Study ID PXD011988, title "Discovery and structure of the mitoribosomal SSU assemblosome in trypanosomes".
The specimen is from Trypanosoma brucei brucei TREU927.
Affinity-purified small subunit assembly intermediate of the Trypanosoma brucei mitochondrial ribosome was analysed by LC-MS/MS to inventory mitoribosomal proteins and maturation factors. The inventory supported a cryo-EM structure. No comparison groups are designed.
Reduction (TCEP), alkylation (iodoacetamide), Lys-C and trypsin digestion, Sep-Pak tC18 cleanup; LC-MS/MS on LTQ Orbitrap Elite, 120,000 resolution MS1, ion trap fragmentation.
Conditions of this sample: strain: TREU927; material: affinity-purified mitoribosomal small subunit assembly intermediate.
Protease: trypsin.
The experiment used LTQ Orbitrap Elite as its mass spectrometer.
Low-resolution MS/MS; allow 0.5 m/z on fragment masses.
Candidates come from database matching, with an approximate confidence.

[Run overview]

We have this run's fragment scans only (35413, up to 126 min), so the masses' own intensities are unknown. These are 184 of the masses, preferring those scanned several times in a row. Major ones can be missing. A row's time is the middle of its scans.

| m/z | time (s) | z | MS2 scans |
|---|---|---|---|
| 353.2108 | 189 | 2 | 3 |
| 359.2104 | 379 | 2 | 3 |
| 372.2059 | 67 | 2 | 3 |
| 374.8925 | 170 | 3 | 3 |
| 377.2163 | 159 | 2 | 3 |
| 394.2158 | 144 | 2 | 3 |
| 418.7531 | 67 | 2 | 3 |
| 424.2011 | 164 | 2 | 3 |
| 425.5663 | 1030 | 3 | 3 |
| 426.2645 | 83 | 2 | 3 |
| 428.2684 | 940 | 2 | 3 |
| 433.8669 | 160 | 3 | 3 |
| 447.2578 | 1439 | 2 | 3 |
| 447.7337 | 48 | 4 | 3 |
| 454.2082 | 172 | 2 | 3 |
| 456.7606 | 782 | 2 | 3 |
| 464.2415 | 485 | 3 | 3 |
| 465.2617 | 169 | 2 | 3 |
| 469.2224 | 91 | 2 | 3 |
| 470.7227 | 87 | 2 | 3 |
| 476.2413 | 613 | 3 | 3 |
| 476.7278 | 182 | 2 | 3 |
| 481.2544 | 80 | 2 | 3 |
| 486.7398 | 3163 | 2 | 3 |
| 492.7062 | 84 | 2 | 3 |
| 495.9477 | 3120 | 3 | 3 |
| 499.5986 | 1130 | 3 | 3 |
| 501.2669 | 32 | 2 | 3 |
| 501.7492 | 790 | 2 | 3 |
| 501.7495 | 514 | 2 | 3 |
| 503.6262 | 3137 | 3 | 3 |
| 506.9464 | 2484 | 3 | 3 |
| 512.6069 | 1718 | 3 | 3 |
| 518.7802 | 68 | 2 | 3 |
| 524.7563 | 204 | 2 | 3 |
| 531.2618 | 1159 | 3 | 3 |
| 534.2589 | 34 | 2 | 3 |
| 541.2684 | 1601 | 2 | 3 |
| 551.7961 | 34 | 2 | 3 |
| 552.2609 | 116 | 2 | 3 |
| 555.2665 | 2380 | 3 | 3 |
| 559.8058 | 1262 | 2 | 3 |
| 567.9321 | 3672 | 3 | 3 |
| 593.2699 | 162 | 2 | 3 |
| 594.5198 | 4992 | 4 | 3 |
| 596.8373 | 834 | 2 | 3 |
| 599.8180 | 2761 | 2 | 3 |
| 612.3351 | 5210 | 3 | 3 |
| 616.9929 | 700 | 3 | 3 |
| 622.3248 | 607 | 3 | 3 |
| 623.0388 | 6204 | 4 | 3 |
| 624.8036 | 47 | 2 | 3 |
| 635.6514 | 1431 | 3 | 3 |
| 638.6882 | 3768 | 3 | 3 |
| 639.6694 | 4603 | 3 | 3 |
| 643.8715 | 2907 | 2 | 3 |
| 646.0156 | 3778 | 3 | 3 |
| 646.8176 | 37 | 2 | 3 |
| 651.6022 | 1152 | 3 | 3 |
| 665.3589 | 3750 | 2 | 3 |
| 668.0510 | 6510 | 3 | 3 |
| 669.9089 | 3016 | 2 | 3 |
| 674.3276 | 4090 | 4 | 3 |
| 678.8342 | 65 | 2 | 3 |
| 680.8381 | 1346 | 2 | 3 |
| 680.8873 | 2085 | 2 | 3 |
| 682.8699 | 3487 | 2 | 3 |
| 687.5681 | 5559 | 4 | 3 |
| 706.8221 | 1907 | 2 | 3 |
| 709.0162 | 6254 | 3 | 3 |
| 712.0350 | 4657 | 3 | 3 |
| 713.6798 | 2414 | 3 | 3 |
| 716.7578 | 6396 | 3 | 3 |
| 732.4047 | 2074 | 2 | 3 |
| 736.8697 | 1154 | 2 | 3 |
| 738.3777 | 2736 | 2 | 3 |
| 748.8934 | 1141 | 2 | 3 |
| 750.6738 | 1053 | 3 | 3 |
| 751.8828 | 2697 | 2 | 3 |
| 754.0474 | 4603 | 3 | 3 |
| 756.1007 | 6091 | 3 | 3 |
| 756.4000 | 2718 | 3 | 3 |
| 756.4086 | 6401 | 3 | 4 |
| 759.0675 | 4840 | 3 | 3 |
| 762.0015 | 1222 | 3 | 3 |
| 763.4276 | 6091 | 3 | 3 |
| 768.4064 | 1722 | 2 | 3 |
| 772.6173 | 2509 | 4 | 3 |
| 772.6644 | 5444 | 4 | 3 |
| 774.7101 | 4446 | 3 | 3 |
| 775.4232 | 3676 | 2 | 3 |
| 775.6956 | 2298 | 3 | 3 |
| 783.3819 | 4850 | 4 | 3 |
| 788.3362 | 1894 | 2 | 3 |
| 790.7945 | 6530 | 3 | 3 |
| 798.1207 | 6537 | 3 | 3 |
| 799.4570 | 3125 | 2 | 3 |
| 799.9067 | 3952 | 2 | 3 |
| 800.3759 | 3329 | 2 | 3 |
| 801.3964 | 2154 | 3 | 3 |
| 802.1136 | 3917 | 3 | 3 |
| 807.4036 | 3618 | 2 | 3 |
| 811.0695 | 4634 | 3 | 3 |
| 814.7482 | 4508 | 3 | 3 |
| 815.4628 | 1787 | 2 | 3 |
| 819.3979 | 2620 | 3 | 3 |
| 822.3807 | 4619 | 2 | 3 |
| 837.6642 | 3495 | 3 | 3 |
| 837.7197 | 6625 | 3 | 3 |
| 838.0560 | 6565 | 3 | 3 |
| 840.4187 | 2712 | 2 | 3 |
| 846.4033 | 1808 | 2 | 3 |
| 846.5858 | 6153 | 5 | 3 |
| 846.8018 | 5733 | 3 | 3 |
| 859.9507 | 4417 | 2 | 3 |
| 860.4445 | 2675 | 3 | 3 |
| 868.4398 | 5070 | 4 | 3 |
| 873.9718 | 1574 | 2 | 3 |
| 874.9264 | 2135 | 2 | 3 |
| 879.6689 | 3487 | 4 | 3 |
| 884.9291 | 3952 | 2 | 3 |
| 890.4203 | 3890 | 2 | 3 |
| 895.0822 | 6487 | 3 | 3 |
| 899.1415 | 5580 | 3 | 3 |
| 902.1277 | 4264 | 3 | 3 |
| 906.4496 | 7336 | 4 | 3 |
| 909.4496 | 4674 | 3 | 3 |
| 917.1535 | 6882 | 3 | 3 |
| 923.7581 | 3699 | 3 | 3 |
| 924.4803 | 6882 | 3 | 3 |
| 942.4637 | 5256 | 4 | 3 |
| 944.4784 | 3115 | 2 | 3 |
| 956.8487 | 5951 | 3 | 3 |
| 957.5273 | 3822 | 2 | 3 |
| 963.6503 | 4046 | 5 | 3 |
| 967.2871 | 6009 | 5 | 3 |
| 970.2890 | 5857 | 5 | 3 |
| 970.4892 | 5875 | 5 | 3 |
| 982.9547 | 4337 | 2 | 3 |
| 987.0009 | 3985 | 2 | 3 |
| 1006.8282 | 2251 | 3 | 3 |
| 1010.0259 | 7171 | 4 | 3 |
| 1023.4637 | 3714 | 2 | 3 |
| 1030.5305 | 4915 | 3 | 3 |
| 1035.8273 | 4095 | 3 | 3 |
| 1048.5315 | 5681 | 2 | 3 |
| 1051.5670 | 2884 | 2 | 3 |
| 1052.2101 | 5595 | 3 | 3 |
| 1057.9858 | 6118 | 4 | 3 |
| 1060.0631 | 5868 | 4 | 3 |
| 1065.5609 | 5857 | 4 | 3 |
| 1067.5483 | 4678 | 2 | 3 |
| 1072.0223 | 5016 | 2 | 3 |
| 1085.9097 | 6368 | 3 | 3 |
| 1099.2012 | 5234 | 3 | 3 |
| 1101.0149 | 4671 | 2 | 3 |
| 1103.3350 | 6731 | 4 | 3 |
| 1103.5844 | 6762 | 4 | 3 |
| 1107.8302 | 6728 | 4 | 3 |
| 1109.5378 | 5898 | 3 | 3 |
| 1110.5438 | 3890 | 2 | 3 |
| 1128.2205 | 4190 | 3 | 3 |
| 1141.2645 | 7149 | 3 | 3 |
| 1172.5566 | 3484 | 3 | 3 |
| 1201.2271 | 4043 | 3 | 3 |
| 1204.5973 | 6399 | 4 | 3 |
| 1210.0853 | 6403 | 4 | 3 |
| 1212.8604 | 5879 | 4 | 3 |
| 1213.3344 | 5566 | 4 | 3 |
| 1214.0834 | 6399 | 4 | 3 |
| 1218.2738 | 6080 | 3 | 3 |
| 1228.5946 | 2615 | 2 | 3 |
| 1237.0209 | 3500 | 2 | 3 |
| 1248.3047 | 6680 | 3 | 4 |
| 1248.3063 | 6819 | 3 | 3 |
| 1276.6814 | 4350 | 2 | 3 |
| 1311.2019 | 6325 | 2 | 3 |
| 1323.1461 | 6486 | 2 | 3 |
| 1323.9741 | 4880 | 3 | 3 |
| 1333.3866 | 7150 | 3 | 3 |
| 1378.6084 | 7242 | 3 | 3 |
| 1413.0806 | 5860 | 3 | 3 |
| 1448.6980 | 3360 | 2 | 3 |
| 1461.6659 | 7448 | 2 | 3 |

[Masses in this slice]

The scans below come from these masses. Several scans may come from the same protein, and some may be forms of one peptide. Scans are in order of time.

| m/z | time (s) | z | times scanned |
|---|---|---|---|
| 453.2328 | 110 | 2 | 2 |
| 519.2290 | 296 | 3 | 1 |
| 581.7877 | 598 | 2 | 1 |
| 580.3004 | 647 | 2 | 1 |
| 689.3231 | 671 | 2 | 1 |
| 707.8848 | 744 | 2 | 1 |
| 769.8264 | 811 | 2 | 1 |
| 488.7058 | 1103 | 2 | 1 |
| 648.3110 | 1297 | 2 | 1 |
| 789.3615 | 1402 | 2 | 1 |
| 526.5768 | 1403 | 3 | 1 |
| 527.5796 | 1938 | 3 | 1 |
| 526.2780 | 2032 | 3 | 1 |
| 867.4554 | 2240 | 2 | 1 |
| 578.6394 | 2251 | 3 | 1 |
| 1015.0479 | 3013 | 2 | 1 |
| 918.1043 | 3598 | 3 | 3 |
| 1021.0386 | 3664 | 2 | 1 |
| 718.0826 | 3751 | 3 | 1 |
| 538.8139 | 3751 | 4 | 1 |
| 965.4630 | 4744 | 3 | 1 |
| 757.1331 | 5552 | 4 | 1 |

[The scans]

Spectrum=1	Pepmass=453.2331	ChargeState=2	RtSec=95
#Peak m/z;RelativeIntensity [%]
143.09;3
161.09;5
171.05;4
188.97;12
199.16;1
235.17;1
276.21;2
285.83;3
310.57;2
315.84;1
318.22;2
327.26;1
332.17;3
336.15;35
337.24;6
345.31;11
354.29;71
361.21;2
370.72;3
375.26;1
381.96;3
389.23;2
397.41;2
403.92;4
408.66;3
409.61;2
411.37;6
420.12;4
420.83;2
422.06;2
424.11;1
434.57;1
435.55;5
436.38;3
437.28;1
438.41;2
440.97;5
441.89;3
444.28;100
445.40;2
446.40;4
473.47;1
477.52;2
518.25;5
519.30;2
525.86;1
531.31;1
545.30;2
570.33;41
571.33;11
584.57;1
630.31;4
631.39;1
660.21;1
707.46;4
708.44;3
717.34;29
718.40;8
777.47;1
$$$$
Likeliest peptide: STGDVAVEK (very strong)
Source protein: Uncharacterized protein (Tb07.22O10.540, Q57XM5)
Assigned peaks: 161.09 -> a2 | 171.05 -> b2-H2O | 188.97 -> b2 | 444.28 -> p-H2O²⁺ | 446.40 -> y4 | 545.30 -> y5 | 630.31 -> b7 | 631.39 -> b7 M+1 | 717.34 -> y7 | 718.40 -> y7 M+1

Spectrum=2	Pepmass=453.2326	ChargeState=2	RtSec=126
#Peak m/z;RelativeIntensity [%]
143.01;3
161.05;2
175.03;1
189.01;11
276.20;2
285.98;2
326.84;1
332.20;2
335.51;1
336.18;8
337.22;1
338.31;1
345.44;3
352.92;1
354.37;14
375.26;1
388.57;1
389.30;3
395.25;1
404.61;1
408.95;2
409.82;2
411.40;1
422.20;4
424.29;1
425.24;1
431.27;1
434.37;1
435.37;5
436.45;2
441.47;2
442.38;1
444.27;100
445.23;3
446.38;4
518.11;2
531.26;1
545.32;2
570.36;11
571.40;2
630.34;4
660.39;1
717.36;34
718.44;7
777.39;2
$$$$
Same precursor as scan 1. Recurring here: scan 1's b2, b7, y4 and y7.
Likeliest peptide: STGDVAVEK (very strong)
Source protein: Uncharacterized protein (Tb07.22O10.540, Q57XM5)
Assigned peaks: 161.05 -> a2 | 189.01 -> b2 | 276.20 -> y2 | 444.27 -> p-H2O²⁺ | 446.38 -> y4 | 630.34 -> b7 | 717.36 -> y7 | 718.44 -> y7 M+1

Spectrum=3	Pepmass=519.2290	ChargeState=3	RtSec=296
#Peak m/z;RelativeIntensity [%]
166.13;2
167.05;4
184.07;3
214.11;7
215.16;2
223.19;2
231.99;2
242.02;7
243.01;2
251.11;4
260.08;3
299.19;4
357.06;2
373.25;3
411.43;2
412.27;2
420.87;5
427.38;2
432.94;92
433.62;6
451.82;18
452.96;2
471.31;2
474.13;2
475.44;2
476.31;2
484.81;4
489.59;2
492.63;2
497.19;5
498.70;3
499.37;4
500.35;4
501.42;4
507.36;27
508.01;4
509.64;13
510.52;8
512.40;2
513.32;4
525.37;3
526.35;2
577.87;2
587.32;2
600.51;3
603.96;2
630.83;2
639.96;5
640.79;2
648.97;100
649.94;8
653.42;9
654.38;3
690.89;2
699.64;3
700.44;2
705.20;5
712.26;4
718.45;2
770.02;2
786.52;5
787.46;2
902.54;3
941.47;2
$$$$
Likeliest peptide: QMPC(cam)AQQDSHTPR (very strong)
Source protein: Uncharacterized protein (Tb07.22O10.540, Q57XM5)
Assigned peaks: 260.08 -> b2 | 373.25 -> y3 | 420.87 -> y7²⁺ | 432.94 -> y11³⁺ | 484.81 -> y8²⁺ | 600.51 -> y10²⁺ | 648.97 -> y11²⁺ | 712.26 -> y6

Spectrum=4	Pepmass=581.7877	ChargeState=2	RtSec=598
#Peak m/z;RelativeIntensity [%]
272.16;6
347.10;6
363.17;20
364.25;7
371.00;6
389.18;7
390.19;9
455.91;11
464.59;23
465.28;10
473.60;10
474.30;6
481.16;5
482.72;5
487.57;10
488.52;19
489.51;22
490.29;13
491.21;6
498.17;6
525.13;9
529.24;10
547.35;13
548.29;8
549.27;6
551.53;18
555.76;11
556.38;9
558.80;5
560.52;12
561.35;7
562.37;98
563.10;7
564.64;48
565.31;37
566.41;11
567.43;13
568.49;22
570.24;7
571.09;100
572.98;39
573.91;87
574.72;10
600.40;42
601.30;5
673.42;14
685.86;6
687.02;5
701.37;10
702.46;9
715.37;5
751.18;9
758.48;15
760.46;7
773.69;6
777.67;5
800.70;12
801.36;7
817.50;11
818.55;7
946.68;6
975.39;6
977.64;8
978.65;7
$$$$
Likeliest peptide: no confident match

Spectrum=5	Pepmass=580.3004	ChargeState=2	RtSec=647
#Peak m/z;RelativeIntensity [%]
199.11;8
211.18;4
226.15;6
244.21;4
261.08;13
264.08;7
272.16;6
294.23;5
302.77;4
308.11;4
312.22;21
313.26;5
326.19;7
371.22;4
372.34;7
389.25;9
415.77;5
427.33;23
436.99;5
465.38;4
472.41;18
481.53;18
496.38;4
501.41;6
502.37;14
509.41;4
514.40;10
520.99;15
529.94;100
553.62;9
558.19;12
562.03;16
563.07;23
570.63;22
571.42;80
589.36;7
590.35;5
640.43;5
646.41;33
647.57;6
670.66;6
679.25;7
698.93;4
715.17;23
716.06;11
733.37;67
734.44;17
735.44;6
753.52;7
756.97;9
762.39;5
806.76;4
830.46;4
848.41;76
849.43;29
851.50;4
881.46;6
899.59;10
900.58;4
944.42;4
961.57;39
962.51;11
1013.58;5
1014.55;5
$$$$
Likeliest peptide: TPIDSGSLQNK (very strong)
Source protein: Uncharacterized protein (Tb07.22O10.540, Q57XM5)
Assigned peaks: 199.11 -> b2 | 244.21 -> y2-NH3 | 261.08 -> y2 | 294.23 -> b3-H2O | 312.22 -> b3 | 371.22 -> y3-H2O | 372.34 -> y3-NH3 | 389.25 -> y3 | 427.33 -> b4 | 472.41 -> y9-H2O²⁺ | 481.53 -> y9²⁺ | 496.38 -> b5-H2O | 502.37 -> y4 | 514.40 -> b5 | 520.99 -> y10-H2O²⁺ | 529.94 -> y10²⁺ | 589.36 -> y5 | 640.43 -> b7-H2O | 646.41 -> y6 | 647.57 -> y6 M+1 | 733.37 -> y7 | 734.44 -> y7 M+1 | 753.52 -> b8-H2O | 830.46 -> y8-H2O | 848.41 -> y8 | 849.43 -> y8 M+1 | 881.46 -> b9-H2O | 899.59 -> b9 | 900.58 -> b9 M+1 | 961.57 -> y9 | 962.51 -> y9 M+1 | 1013.58 -> b10

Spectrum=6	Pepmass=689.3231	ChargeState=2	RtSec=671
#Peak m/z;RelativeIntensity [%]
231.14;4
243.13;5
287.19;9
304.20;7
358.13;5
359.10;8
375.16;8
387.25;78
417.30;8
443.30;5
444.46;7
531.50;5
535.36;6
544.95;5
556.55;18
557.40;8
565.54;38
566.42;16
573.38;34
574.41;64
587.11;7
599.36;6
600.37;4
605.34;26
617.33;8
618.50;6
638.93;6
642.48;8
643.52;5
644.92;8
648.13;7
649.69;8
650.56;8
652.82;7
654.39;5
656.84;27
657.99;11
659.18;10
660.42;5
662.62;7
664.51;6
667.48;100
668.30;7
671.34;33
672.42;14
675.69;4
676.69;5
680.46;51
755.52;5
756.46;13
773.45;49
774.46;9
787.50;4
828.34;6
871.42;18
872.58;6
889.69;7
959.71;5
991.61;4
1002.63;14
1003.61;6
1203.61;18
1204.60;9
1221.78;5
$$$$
Likeliest peptide: TEQMDAELRER (very strong)
Source protein: Uncharacterized protein (Tb07.22O10.540, Q57XM5)
Assigned peaks: 231.14 -> b2 | 287.19 -> y2-NH3 | 304.20 -> y2 | 359.10 -> b3 | 387.25 -> y6²⁺ | 443.30 -> y3-NH3 | 565.54 -> y9-H2O²⁺ | 573.38 -> y4 | 574.41 -> y9²⁺ | 605.34 -> b5 | 638.93 -> y10²⁺ | 680.46 -> p-H2O²⁺ | 755.52 -> y6-H2O | 756.46 -> y6-NH3 | 773.45 -> y6 | 774.46 -> y6 M+1 | 871.42 -> y7-NH3 | 872.58 -> y7-NH3 M+1 | 1002.63 -> y8-NH3 | 1003.61 -> y8-NH3 M+1 | 1203.61 -> b10 | 1204.60 -> b10 M+1

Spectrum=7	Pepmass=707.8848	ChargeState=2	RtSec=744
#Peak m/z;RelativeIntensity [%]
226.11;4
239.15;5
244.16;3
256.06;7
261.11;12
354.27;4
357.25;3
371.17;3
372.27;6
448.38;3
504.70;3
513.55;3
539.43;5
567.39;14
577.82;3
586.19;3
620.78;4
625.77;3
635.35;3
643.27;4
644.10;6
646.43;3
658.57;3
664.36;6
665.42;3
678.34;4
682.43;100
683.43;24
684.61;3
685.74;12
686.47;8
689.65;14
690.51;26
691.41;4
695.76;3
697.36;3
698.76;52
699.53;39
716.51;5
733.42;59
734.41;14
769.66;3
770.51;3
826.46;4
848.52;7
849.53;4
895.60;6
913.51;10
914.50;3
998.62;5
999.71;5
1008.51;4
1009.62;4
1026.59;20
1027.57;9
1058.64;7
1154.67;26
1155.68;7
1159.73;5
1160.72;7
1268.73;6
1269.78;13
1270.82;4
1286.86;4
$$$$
Relative to scan 5, this peptide measures about 255.17 Da heavier. Recurring here: that scan's y2, y6, y7 and y8. Moved by the same mass: scan 5's b3 to 567.39 (b5 here), b4 to 682.43 (b6 here), b9 to 1154.67 (b11 here), b10 to 1268.73 (b12 here).
Likeliest peptide: VRTPIDSGSLQNK (very strong)
Source protein: Uncharacterized protein (Tb07.22O10.540, Q57XM5)
Assigned peaks: 239.15 -> b2-NH3 | 244.16 -> y2-NH3 | 261.11 -> y2 | 357.25 -> b3 | 371.17 -> y3-H2O | 372.27 -> y3-NH3 | 539.43 -> a5 | 567.39 -> b5 | 646.43 -> y6 | 658.57 -> y12²⁺ | 664.36 -> b6-H2O | 682.43 -> b6 | 683.43 -> b6 M+1 | 698.76 -> p-H2O²⁺ | 733.42 -> y7 | 734.41 -> y7 M+1 | 826.46 -> b8 | 848.52 -> y8 | 849.53 -> y8 M+1 | 895.60 -> b9-H2O | 913.51 -> b9 | 914.50 -> b9 M+1 | 998.62 -> a10 | 1008.51 -> b10-H2O | 1009.62 -> b10-NH3 | 1026.59 -> b10 | 1027.57 -> b10 M+1 | 1058.64 -> y10 | 1154.67 -> b11 | 1155.68 -> b11 M+1 | 1159.73 -> y11 | 1268.73 -> b12

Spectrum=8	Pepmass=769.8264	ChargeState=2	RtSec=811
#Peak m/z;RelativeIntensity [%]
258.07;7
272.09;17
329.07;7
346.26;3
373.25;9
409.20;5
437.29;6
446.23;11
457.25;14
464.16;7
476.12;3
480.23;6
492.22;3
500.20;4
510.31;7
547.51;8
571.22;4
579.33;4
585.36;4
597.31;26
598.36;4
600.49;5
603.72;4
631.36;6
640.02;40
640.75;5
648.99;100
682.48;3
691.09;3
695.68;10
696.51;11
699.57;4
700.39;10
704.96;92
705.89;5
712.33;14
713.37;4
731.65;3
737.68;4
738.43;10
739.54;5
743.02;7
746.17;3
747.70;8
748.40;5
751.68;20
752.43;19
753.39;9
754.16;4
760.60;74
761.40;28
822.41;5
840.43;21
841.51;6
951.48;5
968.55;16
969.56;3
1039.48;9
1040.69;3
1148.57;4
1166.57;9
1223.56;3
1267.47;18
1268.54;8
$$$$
Against scan 3, this peptide measures about 17.03 Da lighter. The peaks in common include that scan's y3, y6 and y11²⁺.
Likeliest peptide: (pyro)-QMPC(cam)AQQDSHTPR (very strong)
Source protein: Uncharacterized protein (Tb07.22O10.540, Q57XM5)
Assigned peaks: 272.09 -> y2 | 373.25 -> y3 | 492.22 -> y4-H2O | 500.20 -> b4 | 510.31 -> y4 | 571.22 -> b5 | 579.33 -> y5-H2O | 597.31 -> y5 | 598.36 -> y5 M+1 | 640.02 -> y11-H2O²⁺ | 648.99 -> y11²⁺ | 712.33 -> y6 | 713.37 -> y6 M+1 | 760.60 -> p-H2O²⁺ | 822.41 -> y7-H2O | 840.43 -> y7 | 841.51 -> y7 M+1 | 951.48 -> y8-NH3 | 968.55 -> y8 | 969.56 -> y8 M+1 | 1039.48 -> y9 | 1148.57 -> b10-H2O | 1166.57 -> b10 | 1267.47 -> b11 | 1268.54 -> b11 M+1

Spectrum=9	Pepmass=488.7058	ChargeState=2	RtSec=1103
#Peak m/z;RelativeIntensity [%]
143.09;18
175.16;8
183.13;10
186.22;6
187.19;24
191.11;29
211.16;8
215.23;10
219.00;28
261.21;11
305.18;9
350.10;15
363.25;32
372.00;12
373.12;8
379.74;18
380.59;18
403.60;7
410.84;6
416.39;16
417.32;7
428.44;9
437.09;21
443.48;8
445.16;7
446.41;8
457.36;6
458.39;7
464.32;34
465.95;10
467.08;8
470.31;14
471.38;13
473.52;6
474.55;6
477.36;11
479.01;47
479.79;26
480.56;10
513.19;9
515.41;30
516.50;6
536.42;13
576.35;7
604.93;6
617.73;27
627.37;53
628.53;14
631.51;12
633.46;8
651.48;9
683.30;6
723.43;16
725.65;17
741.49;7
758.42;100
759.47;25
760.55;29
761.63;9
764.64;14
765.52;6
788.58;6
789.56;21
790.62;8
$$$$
Likeliest peptide: SMMYSMAR (very strong)
Source protein: Uncharacterized protein (Tb07.22O10.540, Q57XM5)
Assigned peaks: 175.16 -> y1 | 191.11 -> a2 | 219.00 -> b2 | 350.10 -> b3 | 379.74 -> y6²⁺ | 445.16 -> y7²⁺ | 464.32 -> y4 | 513.19 -> b4 | 627.37 -> y5 | 628.53 -> y5 M+1 | 758.42 -> y6 | 759.47 -> y6 M+1

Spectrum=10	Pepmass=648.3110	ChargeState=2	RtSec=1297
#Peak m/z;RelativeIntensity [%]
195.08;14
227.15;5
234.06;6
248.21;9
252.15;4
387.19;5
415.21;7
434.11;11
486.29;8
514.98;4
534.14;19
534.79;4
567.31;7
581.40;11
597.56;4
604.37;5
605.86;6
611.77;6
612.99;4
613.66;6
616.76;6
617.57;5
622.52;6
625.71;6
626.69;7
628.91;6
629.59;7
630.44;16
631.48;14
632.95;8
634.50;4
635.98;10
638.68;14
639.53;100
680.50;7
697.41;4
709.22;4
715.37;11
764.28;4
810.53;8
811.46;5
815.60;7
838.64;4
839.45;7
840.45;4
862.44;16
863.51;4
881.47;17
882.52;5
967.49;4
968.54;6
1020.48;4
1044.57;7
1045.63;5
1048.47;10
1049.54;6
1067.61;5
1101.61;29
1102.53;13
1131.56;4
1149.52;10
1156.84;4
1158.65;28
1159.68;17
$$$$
Likeliest peptide: HGGYATQFWTK (very strong)
Source protein: Uncharacterized protein (Tb07.22O10.540, Q57XM5)
Assigned peaks: 195.08 -> b2 | 234.06 -> b3-H2O | 248.21 -> y2 | 252.15 -> b3 | 387.19 -> a4 | 415.21 -> b4 | 434.11 -> y3 | 486.29 -> b5 | 581.40 -> y4 | 639.53 -> p-H2O²⁺ | 697.41 -> b7-H2O | 715.37 -> b7 | 810.53 -> y6 | 811.46 -> y6 M+1 | 862.44 -> b8 | 881.47 -> y7 | 882.52 -> y7 M+1 | 1020.48 -> a9 | 1044.57 -> y8 | 1045.63 -> y8 M+1 | 1048.47 -> b9 | 1049.54 -> b9 M+1 | 1101.61 -> y9 | 1102.53 -> y9 M+1 | 1131.56 -> b10-H2O | 1149.52 -> b10 | 1158.65 -> y10 | 1159.68 -> y10 M+1

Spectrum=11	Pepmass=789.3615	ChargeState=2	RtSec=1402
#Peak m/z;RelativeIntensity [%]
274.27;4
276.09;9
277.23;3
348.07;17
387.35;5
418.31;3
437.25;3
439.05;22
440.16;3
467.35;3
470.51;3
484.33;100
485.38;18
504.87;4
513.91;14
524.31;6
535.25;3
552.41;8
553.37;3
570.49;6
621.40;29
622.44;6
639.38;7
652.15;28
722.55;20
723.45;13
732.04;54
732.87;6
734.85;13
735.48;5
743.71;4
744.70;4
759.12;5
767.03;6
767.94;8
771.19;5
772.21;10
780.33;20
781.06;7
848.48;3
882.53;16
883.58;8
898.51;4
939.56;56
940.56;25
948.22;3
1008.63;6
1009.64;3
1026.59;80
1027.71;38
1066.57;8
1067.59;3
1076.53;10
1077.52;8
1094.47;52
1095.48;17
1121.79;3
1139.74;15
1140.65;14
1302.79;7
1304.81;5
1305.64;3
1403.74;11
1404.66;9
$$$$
Likeliest peptide: DC(cam)YLSGC(cam)THPLVR (very strong)
Source protein: Uncharacterized protein (Tb07.22O10.540, Q57XM5)
Assigned peaks: 274.27 -> y2 | 276.09 -> b2 | 387.35 -> y3 | 439.05 -> b3 | 440.16 -> b3 M+1 | 467.35 -> y4-NH3 | 470.51 -> y8²⁺ | 484.33 -> y4 | 485.38 -> y4 M+1 | 513.91 -> y9²⁺ | 524.31 -> a4 | 535.25 -> b4-NH3 | 552.41 -> b4 | 553.37 -> b4 M+1 | 570.49 -> y10²⁺ | 621.40 -> y5 | 622.44 -> y5 M+1 | 639.38 -> b5 | 652.15 -> y11²⁺ | 722.55 -> y6 | 732.04 -> y12²⁺ | 780.33 -> p-H2O²⁺ | 882.53 -> y7 | 883.58 -> y7 M+1 | 939.56 -> y8 | 940.56 -> y8 M+1 | 1008.63 -> y9-H2O | 1026.59 -> y9 | 1027.71 -> y9 M+1 | 1076.53 -> b9-H2O | 1077.52 -> b9-H2O M+1 | 1094.47 -> b9 | 1095.48 -> b9 M+1 | 1121.79 -> y10-H2O | 1139.74 -> y10 | 1302.79 -> y11 | 1403.74 -> b12 | 1404.66 -> b12 M+1

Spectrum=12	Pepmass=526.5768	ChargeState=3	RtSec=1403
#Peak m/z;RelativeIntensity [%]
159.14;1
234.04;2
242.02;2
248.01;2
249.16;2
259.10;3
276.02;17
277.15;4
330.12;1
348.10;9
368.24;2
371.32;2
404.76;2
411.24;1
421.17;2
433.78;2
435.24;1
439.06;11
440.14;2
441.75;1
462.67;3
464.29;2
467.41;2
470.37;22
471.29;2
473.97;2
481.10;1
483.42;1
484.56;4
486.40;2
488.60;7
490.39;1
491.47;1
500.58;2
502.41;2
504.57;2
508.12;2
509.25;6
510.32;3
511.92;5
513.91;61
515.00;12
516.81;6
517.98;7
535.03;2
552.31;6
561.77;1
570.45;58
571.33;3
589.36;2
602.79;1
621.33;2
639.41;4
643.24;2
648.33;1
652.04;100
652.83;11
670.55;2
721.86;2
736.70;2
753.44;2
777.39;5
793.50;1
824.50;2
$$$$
Same neutral mass as scan 11, at another charge and at about the same time. The peaks in common include that scan's b2, b3, b4, b5, y4, y9²⁺, y10²⁺ and y11²⁺.
Likeliest peptide: DC(cam)YLSGC(cam)THPLVR (very strong)
Source protein: Uncharacterized protein (Tb07.22O10.540, Q57XM5)
Assigned peaks: 276.02 -> b2 | 421.17 -> b3-H2O | 439.06 -> b3 | 440.14 -> b3 M+1 | 470.37 -> y8²⁺ or b8-H2O²⁺ | 484.56 -> y4 | 513.91 -> y9²⁺ | 552.31 -> b4 | 570.45 -> y10²⁺ | 639.41 -> b5 | 652.04 -> y11²⁺

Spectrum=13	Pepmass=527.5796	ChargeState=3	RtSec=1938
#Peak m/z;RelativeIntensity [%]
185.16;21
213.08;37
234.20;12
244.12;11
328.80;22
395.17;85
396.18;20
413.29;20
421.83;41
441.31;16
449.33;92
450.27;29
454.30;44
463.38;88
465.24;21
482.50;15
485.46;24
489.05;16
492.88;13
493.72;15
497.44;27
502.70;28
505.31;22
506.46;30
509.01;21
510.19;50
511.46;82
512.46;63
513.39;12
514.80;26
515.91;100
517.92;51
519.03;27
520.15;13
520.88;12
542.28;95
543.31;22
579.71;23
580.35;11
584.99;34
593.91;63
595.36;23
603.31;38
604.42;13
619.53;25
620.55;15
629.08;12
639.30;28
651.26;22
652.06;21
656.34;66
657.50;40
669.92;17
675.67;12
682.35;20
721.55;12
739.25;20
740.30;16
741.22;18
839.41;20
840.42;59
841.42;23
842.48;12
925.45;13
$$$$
Likeliest peptide: GLHDTASGWNFYGR (very strong)
Source protein: Uncharacterized protein (Tb07.22O10.540, Q57XM5)
Assigned peaks: 328.80 -> y5²⁺ | 395.17 -> y3 | 396.18 -> y3 M+1 | 421.83 -> y6²⁺ | 463.38 -> b9²⁺ | 493.72 -> y8²⁺ | 542.28 -> y4 | 543.31 -> y4 M+1 | 579.71 -> y10²⁺ | 593.91 -> b11²⁺ | 595.36 -> b6 | 639.30 -> y5-NH3 | 656.34 -> y5 | 675.67 -> b12²⁺ | 682.35 -> b7 | 739.25 -> b8 | 925.45 -> b9

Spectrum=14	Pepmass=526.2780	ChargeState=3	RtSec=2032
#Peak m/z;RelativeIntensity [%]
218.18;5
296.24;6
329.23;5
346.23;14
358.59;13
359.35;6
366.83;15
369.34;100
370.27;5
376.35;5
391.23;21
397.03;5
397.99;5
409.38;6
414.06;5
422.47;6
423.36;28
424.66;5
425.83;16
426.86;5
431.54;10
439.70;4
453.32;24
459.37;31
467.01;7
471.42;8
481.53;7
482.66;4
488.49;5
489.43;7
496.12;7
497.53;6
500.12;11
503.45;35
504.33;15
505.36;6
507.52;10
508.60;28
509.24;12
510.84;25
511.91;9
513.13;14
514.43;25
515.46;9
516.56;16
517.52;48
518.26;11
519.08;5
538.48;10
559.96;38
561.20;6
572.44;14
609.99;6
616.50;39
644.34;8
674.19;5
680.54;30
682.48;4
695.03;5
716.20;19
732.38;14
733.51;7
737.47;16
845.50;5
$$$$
Likeliest peptide: RPLEGYEC(cam)LLQAK (very strong)
Source protein: Uncharacterized protein (Tb07.22O10.540, Q57XM5)
Assigned peaks: 218.18 -> y2 | 346.23 -> y3 | 358.59 -> b6²⁺ | 366.83 -> y6²⁺ | 423.36 -> b7²⁺ | 431.54 -> y7²⁺ | 459.37 -> y4 | 503.45 -> b8²⁺ | 513.13 -> y8²⁺ | 559.96 -> b9²⁺ | 572.44 -> y5 | 616.50 -> b10²⁺ | 680.54 -> b11²⁺ | 716.20 -> b12²⁺ or b6 | 732.38 -> y6 | 733.51 -> y6 M+1 | 845.50 -> b7

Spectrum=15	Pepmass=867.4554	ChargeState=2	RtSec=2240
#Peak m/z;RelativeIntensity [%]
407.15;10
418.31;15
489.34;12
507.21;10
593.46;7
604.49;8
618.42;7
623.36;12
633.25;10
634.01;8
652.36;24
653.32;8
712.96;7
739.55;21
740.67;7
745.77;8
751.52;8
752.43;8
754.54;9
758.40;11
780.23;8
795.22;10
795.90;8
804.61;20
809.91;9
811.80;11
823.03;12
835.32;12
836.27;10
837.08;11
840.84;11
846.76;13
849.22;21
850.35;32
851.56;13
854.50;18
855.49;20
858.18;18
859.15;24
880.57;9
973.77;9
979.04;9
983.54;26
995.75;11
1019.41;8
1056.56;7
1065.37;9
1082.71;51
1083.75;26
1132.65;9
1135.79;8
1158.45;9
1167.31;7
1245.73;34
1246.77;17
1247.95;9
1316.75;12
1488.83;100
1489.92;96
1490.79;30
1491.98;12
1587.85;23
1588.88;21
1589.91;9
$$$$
Likeliest peptide: LLNELRDEVYAGDVK (very strong)
Source protein: Uncharacterized protein (Tb07.22O10.540, Q57XM5)
Assigned peaks: 418.31 -> y4 | 489.34 -> y5 | 652.36 -> y6 | 653.32 -> y6 M+1 | 739.55 -> b6 | 740.67 -> b6 M+1 | 751.52 -> y7 | 754.54 -> y13²⁺ | 854.50 -> b7 | 880.57 -> y8 | 983.54 -> b8 | 1082.71 -> b9 | 1083.75 -> b9 M+1 | 1245.73 -> b10 | 1246.77 -> b10 M+1 | 1316.75 -> b11 | 1488.83 -> b13 | 1489.92 -> b13 M+1 | 1587.85 -> b14 | 1588.88 -> b14 M+1

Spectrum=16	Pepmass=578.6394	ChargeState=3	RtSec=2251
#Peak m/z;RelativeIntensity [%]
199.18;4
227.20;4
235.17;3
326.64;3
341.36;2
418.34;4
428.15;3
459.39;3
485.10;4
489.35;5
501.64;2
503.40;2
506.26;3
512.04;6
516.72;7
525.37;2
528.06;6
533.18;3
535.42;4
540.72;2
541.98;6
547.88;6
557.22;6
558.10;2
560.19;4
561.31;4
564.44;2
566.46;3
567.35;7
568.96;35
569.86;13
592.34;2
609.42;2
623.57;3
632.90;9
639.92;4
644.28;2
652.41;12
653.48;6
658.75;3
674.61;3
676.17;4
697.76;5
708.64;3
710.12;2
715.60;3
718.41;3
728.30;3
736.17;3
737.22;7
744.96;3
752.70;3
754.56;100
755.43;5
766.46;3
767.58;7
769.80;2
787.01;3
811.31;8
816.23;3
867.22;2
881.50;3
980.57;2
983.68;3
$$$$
Same neutral mass as scan 15, in a different charge state and at about the same time. The peaks in common include that scan's b8, y4, y5, y6 and y13²⁺.
Likeliest peptide: LLNELRDEVYAGDVK (very strong)
Source protein: Uncharacterized protein (Tb07.22O10.540, Q57XM5)
Assigned peaks: 227.20 -> b2 | 341.36 -> b3 | 418.34 -> y4 | 489.35 -> y5 | 632.90 -> y11²⁺ | 652.41 -> y6 | 653.48 -> y6 M+1 | 754.56 -> y13²⁺ | 811.31 -> y14²⁺ | 983.68 -> b8

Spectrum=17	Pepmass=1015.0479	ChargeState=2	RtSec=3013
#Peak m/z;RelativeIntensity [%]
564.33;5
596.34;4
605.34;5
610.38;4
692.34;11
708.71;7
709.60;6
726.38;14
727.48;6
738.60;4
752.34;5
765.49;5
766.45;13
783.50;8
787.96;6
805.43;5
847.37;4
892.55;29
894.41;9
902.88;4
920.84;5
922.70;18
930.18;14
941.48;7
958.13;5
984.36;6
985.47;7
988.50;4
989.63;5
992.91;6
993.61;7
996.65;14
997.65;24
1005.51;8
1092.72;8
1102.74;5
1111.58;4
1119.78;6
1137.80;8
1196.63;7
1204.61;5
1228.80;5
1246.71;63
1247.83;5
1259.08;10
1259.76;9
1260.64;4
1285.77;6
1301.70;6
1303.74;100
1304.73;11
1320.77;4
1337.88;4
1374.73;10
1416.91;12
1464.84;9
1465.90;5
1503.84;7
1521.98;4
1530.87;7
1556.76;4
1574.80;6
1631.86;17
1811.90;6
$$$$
Likeliest peptide: AVAGVTNLGPGSISLSETSIR (very strong)
Source protein: Leishmanolysin-like peptidase (Tb08.29O9.370, Q580G0)
Assigned peaks: 596.34 -> b7-NH3 | 605.34 -> y5 | 692.34 -> y6 | 726.38 -> b8 | 727.48 -> b8 M+1 | 765.49 -> b9-H2O | 766.45 -> b9-NH3 | 783.50 -> b9 | 805.43 -> y7 | 892.55 -> y8 | 894.41 -> y18²⁺ | 930.18 -> y19²⁺ | 988.50 -> y9-NH3 | 996.65 -> a12 | 1005.51 -> y9 | 1092.72 -> y10 | 1119.78 -> b13-H2O | 1137.80 -> b13 | 1228.80 -> y12-H2O | 1246.71 -> y12 | 1247.83 -> y12 M+1 | 1285.77 -> y13-H2O | 1303.74 -> y13 | 1304.73 -> y13 M+1 | 1320.77 -> b15-NH3 | 1337.88 -> b15 | 1416.91 -> y14 | 1530.87 -> y15 | 1631.86 -> y16

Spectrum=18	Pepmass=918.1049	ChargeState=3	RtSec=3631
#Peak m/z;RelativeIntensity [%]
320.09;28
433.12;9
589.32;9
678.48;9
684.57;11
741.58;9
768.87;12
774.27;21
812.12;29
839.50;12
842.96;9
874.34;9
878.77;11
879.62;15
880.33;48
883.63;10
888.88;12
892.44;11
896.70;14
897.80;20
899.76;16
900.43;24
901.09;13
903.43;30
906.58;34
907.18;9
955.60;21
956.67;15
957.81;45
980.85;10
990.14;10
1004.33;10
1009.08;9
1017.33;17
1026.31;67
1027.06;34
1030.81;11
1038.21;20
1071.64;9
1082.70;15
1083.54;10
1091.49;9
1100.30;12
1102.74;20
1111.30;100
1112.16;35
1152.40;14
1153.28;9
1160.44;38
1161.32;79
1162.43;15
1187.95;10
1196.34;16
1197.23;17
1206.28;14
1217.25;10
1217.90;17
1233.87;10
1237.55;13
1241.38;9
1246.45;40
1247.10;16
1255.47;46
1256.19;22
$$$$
Likeliest peptide: unknown

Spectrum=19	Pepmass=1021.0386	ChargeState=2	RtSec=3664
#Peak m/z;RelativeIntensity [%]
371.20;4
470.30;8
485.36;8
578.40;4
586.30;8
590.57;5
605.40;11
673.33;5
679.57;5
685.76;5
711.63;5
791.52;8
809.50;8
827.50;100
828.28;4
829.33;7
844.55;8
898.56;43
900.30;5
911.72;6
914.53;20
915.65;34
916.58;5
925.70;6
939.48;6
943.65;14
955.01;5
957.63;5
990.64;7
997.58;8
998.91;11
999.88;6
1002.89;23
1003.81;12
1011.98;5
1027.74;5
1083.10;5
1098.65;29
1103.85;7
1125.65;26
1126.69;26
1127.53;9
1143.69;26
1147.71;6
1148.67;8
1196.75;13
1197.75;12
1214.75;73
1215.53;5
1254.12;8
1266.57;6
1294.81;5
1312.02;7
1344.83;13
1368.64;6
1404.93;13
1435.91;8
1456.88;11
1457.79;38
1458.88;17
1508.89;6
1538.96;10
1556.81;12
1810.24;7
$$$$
Likeliest peptide: NPTLASLFVAEAPGSTPGVGR (very strong)
Source protein: Uncharacterized protein (Tb07.22O10.540, Q57XM5)
Assigned peaks: 371.20 -> y4-NH3 | 485.36 -> y5 | 586.30 -> y6 | 679.57 -> b7-H2O | 809.50 -> y9-H2O | 827.50 -> y9 | 844.55 -> b8 | 898.56 -> y10 | 915.65 -> y19²⁺ or a9 | 925.70 -> b9-H2O | 943.65 -> b9 | 997.58 -> b10-NH3 | 1027.74 -> y11 | 1098.65 -> y12 | 1125.65 -> b11-H2O | 1126.69 -> b11-NH3 | 1127.53 -> b11-NH3 M+1 | 1143.69 -> b11 | 1196.75 -> b12-H2O | 1214.75 -> b12 | 1294.81 -> b13-NH3 | 1344.83 -> y14 | 1457.79 -> y15 | 1458.88 -> y15 M+1 | 1538.96 -> b16-H2O | 1556.81 -> b16

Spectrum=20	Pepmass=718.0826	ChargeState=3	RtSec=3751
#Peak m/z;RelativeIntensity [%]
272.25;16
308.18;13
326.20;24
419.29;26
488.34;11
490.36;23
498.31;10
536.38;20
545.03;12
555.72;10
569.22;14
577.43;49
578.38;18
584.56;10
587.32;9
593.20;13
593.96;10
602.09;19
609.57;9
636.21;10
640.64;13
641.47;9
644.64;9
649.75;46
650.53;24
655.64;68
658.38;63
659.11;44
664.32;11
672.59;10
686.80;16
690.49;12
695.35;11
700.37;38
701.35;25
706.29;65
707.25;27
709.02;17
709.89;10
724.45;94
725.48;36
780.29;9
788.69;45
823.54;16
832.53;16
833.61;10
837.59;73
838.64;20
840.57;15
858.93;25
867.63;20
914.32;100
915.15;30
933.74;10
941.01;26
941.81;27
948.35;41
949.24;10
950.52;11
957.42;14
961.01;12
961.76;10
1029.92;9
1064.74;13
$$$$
Likeliest peptide: TSHPLKPLTLNLLFSAFPR (very strong)
Source protein: Uncharacterized protein (Tb07.22O10.540, Q57XM5)
Assigned peaks: 272.25 -> y2 | 308.18 -> b3-H2O | 326.20 -> b3 | 419.29 -> y3 | 488.34 -> b9²⁺ | 490.36 -> y4 | 536.38 -> b5 | 545.03 -> b10²⁺ | 577.43 -> y5 | 578.38 -> y5 M+1 | 602.09 -> b11²⁺ | 655.64 -> y17³⁺ | 658.38 -> b12²⁺ | 724.45 -> y6 | 725.48 -> y6 M+1 | 788.69 -> b14²⁺ | 837.59 -> y7 | 838.64 -> y7 M+1 | 867.63 -> b16²⁺ | 914.32 -> y16²⁺ | 950.52 -> y8 | 1064.74 -> y9

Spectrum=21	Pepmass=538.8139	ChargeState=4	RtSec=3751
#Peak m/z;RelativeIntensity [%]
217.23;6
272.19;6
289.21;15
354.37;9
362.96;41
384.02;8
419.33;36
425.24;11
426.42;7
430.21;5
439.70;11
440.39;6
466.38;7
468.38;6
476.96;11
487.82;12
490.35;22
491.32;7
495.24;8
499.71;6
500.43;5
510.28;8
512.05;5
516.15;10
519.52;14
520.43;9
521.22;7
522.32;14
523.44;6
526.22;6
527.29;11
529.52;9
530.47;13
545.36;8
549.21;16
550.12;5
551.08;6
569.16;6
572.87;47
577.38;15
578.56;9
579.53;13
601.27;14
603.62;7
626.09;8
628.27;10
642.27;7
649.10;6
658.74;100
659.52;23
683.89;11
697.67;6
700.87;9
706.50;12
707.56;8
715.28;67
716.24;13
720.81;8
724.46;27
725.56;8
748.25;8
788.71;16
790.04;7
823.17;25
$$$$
The same neutral mass as scan 20, in a different charge state and at about the same time. The peaks in common include scan 20's b12²⁺, b14²⁺, y2, y3, y4, y5 and y6.
Likeliest peptide: TSHPLKPLTLNLLFSAFPR (strong)
Source protein: Uncharacterized protein (Tb07.22O10.540, Q57XM5)
Assigned peaks: 272.19 -> y2 | 362.96 -> y6²⁺ | 419.33 -> y3 | 490.35 -> y4 | 491.32 -> y4 M+1 | 577.38 -> y5 | 658.74 -> b12²⁺ | 715.28 -> b13²⁺ | 724.46 -> y6 | 725.56 -> y6 M+1 | 788.71 -> b14²⁺ | 823.17 -> b15-H2O²⁺

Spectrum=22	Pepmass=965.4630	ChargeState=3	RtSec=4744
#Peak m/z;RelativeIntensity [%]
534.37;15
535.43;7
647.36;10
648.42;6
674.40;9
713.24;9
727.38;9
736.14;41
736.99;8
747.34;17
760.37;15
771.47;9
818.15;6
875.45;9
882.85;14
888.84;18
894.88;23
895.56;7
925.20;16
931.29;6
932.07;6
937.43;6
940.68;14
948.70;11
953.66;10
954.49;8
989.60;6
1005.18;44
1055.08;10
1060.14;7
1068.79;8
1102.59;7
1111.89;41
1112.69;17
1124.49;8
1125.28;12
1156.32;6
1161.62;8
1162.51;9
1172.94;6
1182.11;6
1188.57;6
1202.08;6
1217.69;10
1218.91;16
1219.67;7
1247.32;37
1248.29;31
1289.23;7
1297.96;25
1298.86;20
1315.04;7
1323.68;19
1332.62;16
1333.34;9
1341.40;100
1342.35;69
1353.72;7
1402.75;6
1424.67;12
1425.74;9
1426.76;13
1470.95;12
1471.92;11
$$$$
Likeliest peptide: no reliable match

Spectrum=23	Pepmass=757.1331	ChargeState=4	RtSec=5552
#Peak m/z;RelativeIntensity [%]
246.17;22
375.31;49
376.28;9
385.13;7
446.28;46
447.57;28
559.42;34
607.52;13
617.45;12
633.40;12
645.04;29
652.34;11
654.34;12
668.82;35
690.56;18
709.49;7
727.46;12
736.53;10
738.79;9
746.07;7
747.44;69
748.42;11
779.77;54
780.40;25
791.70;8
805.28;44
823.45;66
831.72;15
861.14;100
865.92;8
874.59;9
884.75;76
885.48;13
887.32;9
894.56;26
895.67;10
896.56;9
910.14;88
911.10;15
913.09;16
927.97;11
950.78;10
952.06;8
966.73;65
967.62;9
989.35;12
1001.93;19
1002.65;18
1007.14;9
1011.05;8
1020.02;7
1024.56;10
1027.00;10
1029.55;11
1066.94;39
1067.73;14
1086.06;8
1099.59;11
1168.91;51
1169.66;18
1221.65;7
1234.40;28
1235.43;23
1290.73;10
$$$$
Likeliest peptide: MSALTWHHMGETLIPLLAEFGMLAEAR (very strong)
Source protein: Uncharacterized protein (Tb07.22O10.540, Q57XM5)
Assigned peaks: 246.17 -> y2 | 375.31 -> y3 | 376.28 -> y3 M+1 | 446.28 -> y4 | 559.42 -> y5 | 645.04 -> b17³⁺ | 668.82 -> b18³⁺ | 690.56 -> y6 or b6 | 709.49 -> y13²⁺ | 747.44 -> y7 | 779.77 -> y21³⁺ or b21³⁺ | 805.28 -> b14²⁺ | 823.45 -> b22³⁺ | 861.14 -> b23³⁺ | 884.75 -> b24³⁺ | 894.56 -> y8 | 895.67 -> y8 M+1 | 910.14 -> b16²⁺ | 913.09 -> y24³⁺ | 966.73 -> b17²⁺ | 1066.94 -> b19²⁺ | 1168.91 -> y21²⁺ or b21²⁺ | 1234.40 -> b22²⁺ | 1290.73 -> b23²⁺

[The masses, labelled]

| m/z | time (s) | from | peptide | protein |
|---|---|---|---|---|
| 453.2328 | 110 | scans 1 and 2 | STGDVAVEK | Tb07.22O10.540 |
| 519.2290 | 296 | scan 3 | QMPC(cam)AQQDSHTPR | Tb07.22O10.540 |
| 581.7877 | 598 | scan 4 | no label | - |
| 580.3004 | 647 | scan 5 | TPIDSGSLQNK | Tb07.22O10.540 |
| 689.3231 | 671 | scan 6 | TEQMDAELRER | Tb07.22O10.540 |
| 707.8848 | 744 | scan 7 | VRTPIDSGSLQNK | Tb07.22O10.540 |
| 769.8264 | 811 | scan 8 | (pyro)-QMPC(cam)AQQDSHTPR | Tb07.22O10.540 |
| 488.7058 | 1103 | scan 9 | SMMYSMAR | Tb07.22O10.540 |
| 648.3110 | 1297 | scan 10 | HGGYATQFWTK | Tb07.22O10.540 |
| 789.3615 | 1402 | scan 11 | DC(cam)YLSGC(cam)THPLVR | Tb07.22O10.540 |
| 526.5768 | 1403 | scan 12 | DC(cam)YLSGC(cam)THPLVR | Tb07.22O10.540 |
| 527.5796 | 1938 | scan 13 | GLHDTASGWNFYGR | Tb07.22O10.540 |
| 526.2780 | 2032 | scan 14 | RPLEGYEC(cam)LLQAK | Tb07.22O10.540 |
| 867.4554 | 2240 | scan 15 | LLNELRDEVYAGDVK | Tb07.22O10.540 |
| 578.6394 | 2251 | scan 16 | LLNELRDEVYAGDVK | Tb07.22O10.540 |
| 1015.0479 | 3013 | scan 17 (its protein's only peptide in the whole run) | AVAGVTNLGPGSISLSETSIR | Tb08.29O9.370 (rests on one peptide) |
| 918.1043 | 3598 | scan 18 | no label | - |
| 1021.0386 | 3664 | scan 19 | NPTLASLFVAEAPGSTPGVGR | Tb07.22O10.540 |
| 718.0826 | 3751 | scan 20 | TSHPLKPLTLNLLFSAFPR | Tb07.22O10.540 |
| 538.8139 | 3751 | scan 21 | TSHPLKPLTLNLLFSAFPR | Tb07.22O10.540 |
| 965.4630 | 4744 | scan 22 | no label | - |
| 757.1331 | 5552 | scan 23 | MSALTWHHMGETLIPLLAEFGMLAEAR | Tb07.22O10.540 |

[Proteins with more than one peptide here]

- Scans 1, 2, 3, 5, 6, 7, 8, 9, 10, 11, 12, 13, 14, 15, 16, 19, 20, 21 and 23: 14 peptides of Uncharacterized protein (Tb07.22O10.540, Q57XM5). These scans cover residues 8-18, 95-109, 126-138, 143-169, 212-220, 230-263, 272-279, 297-309, 364-395, 596-606 and 634-647 of its 703 residues.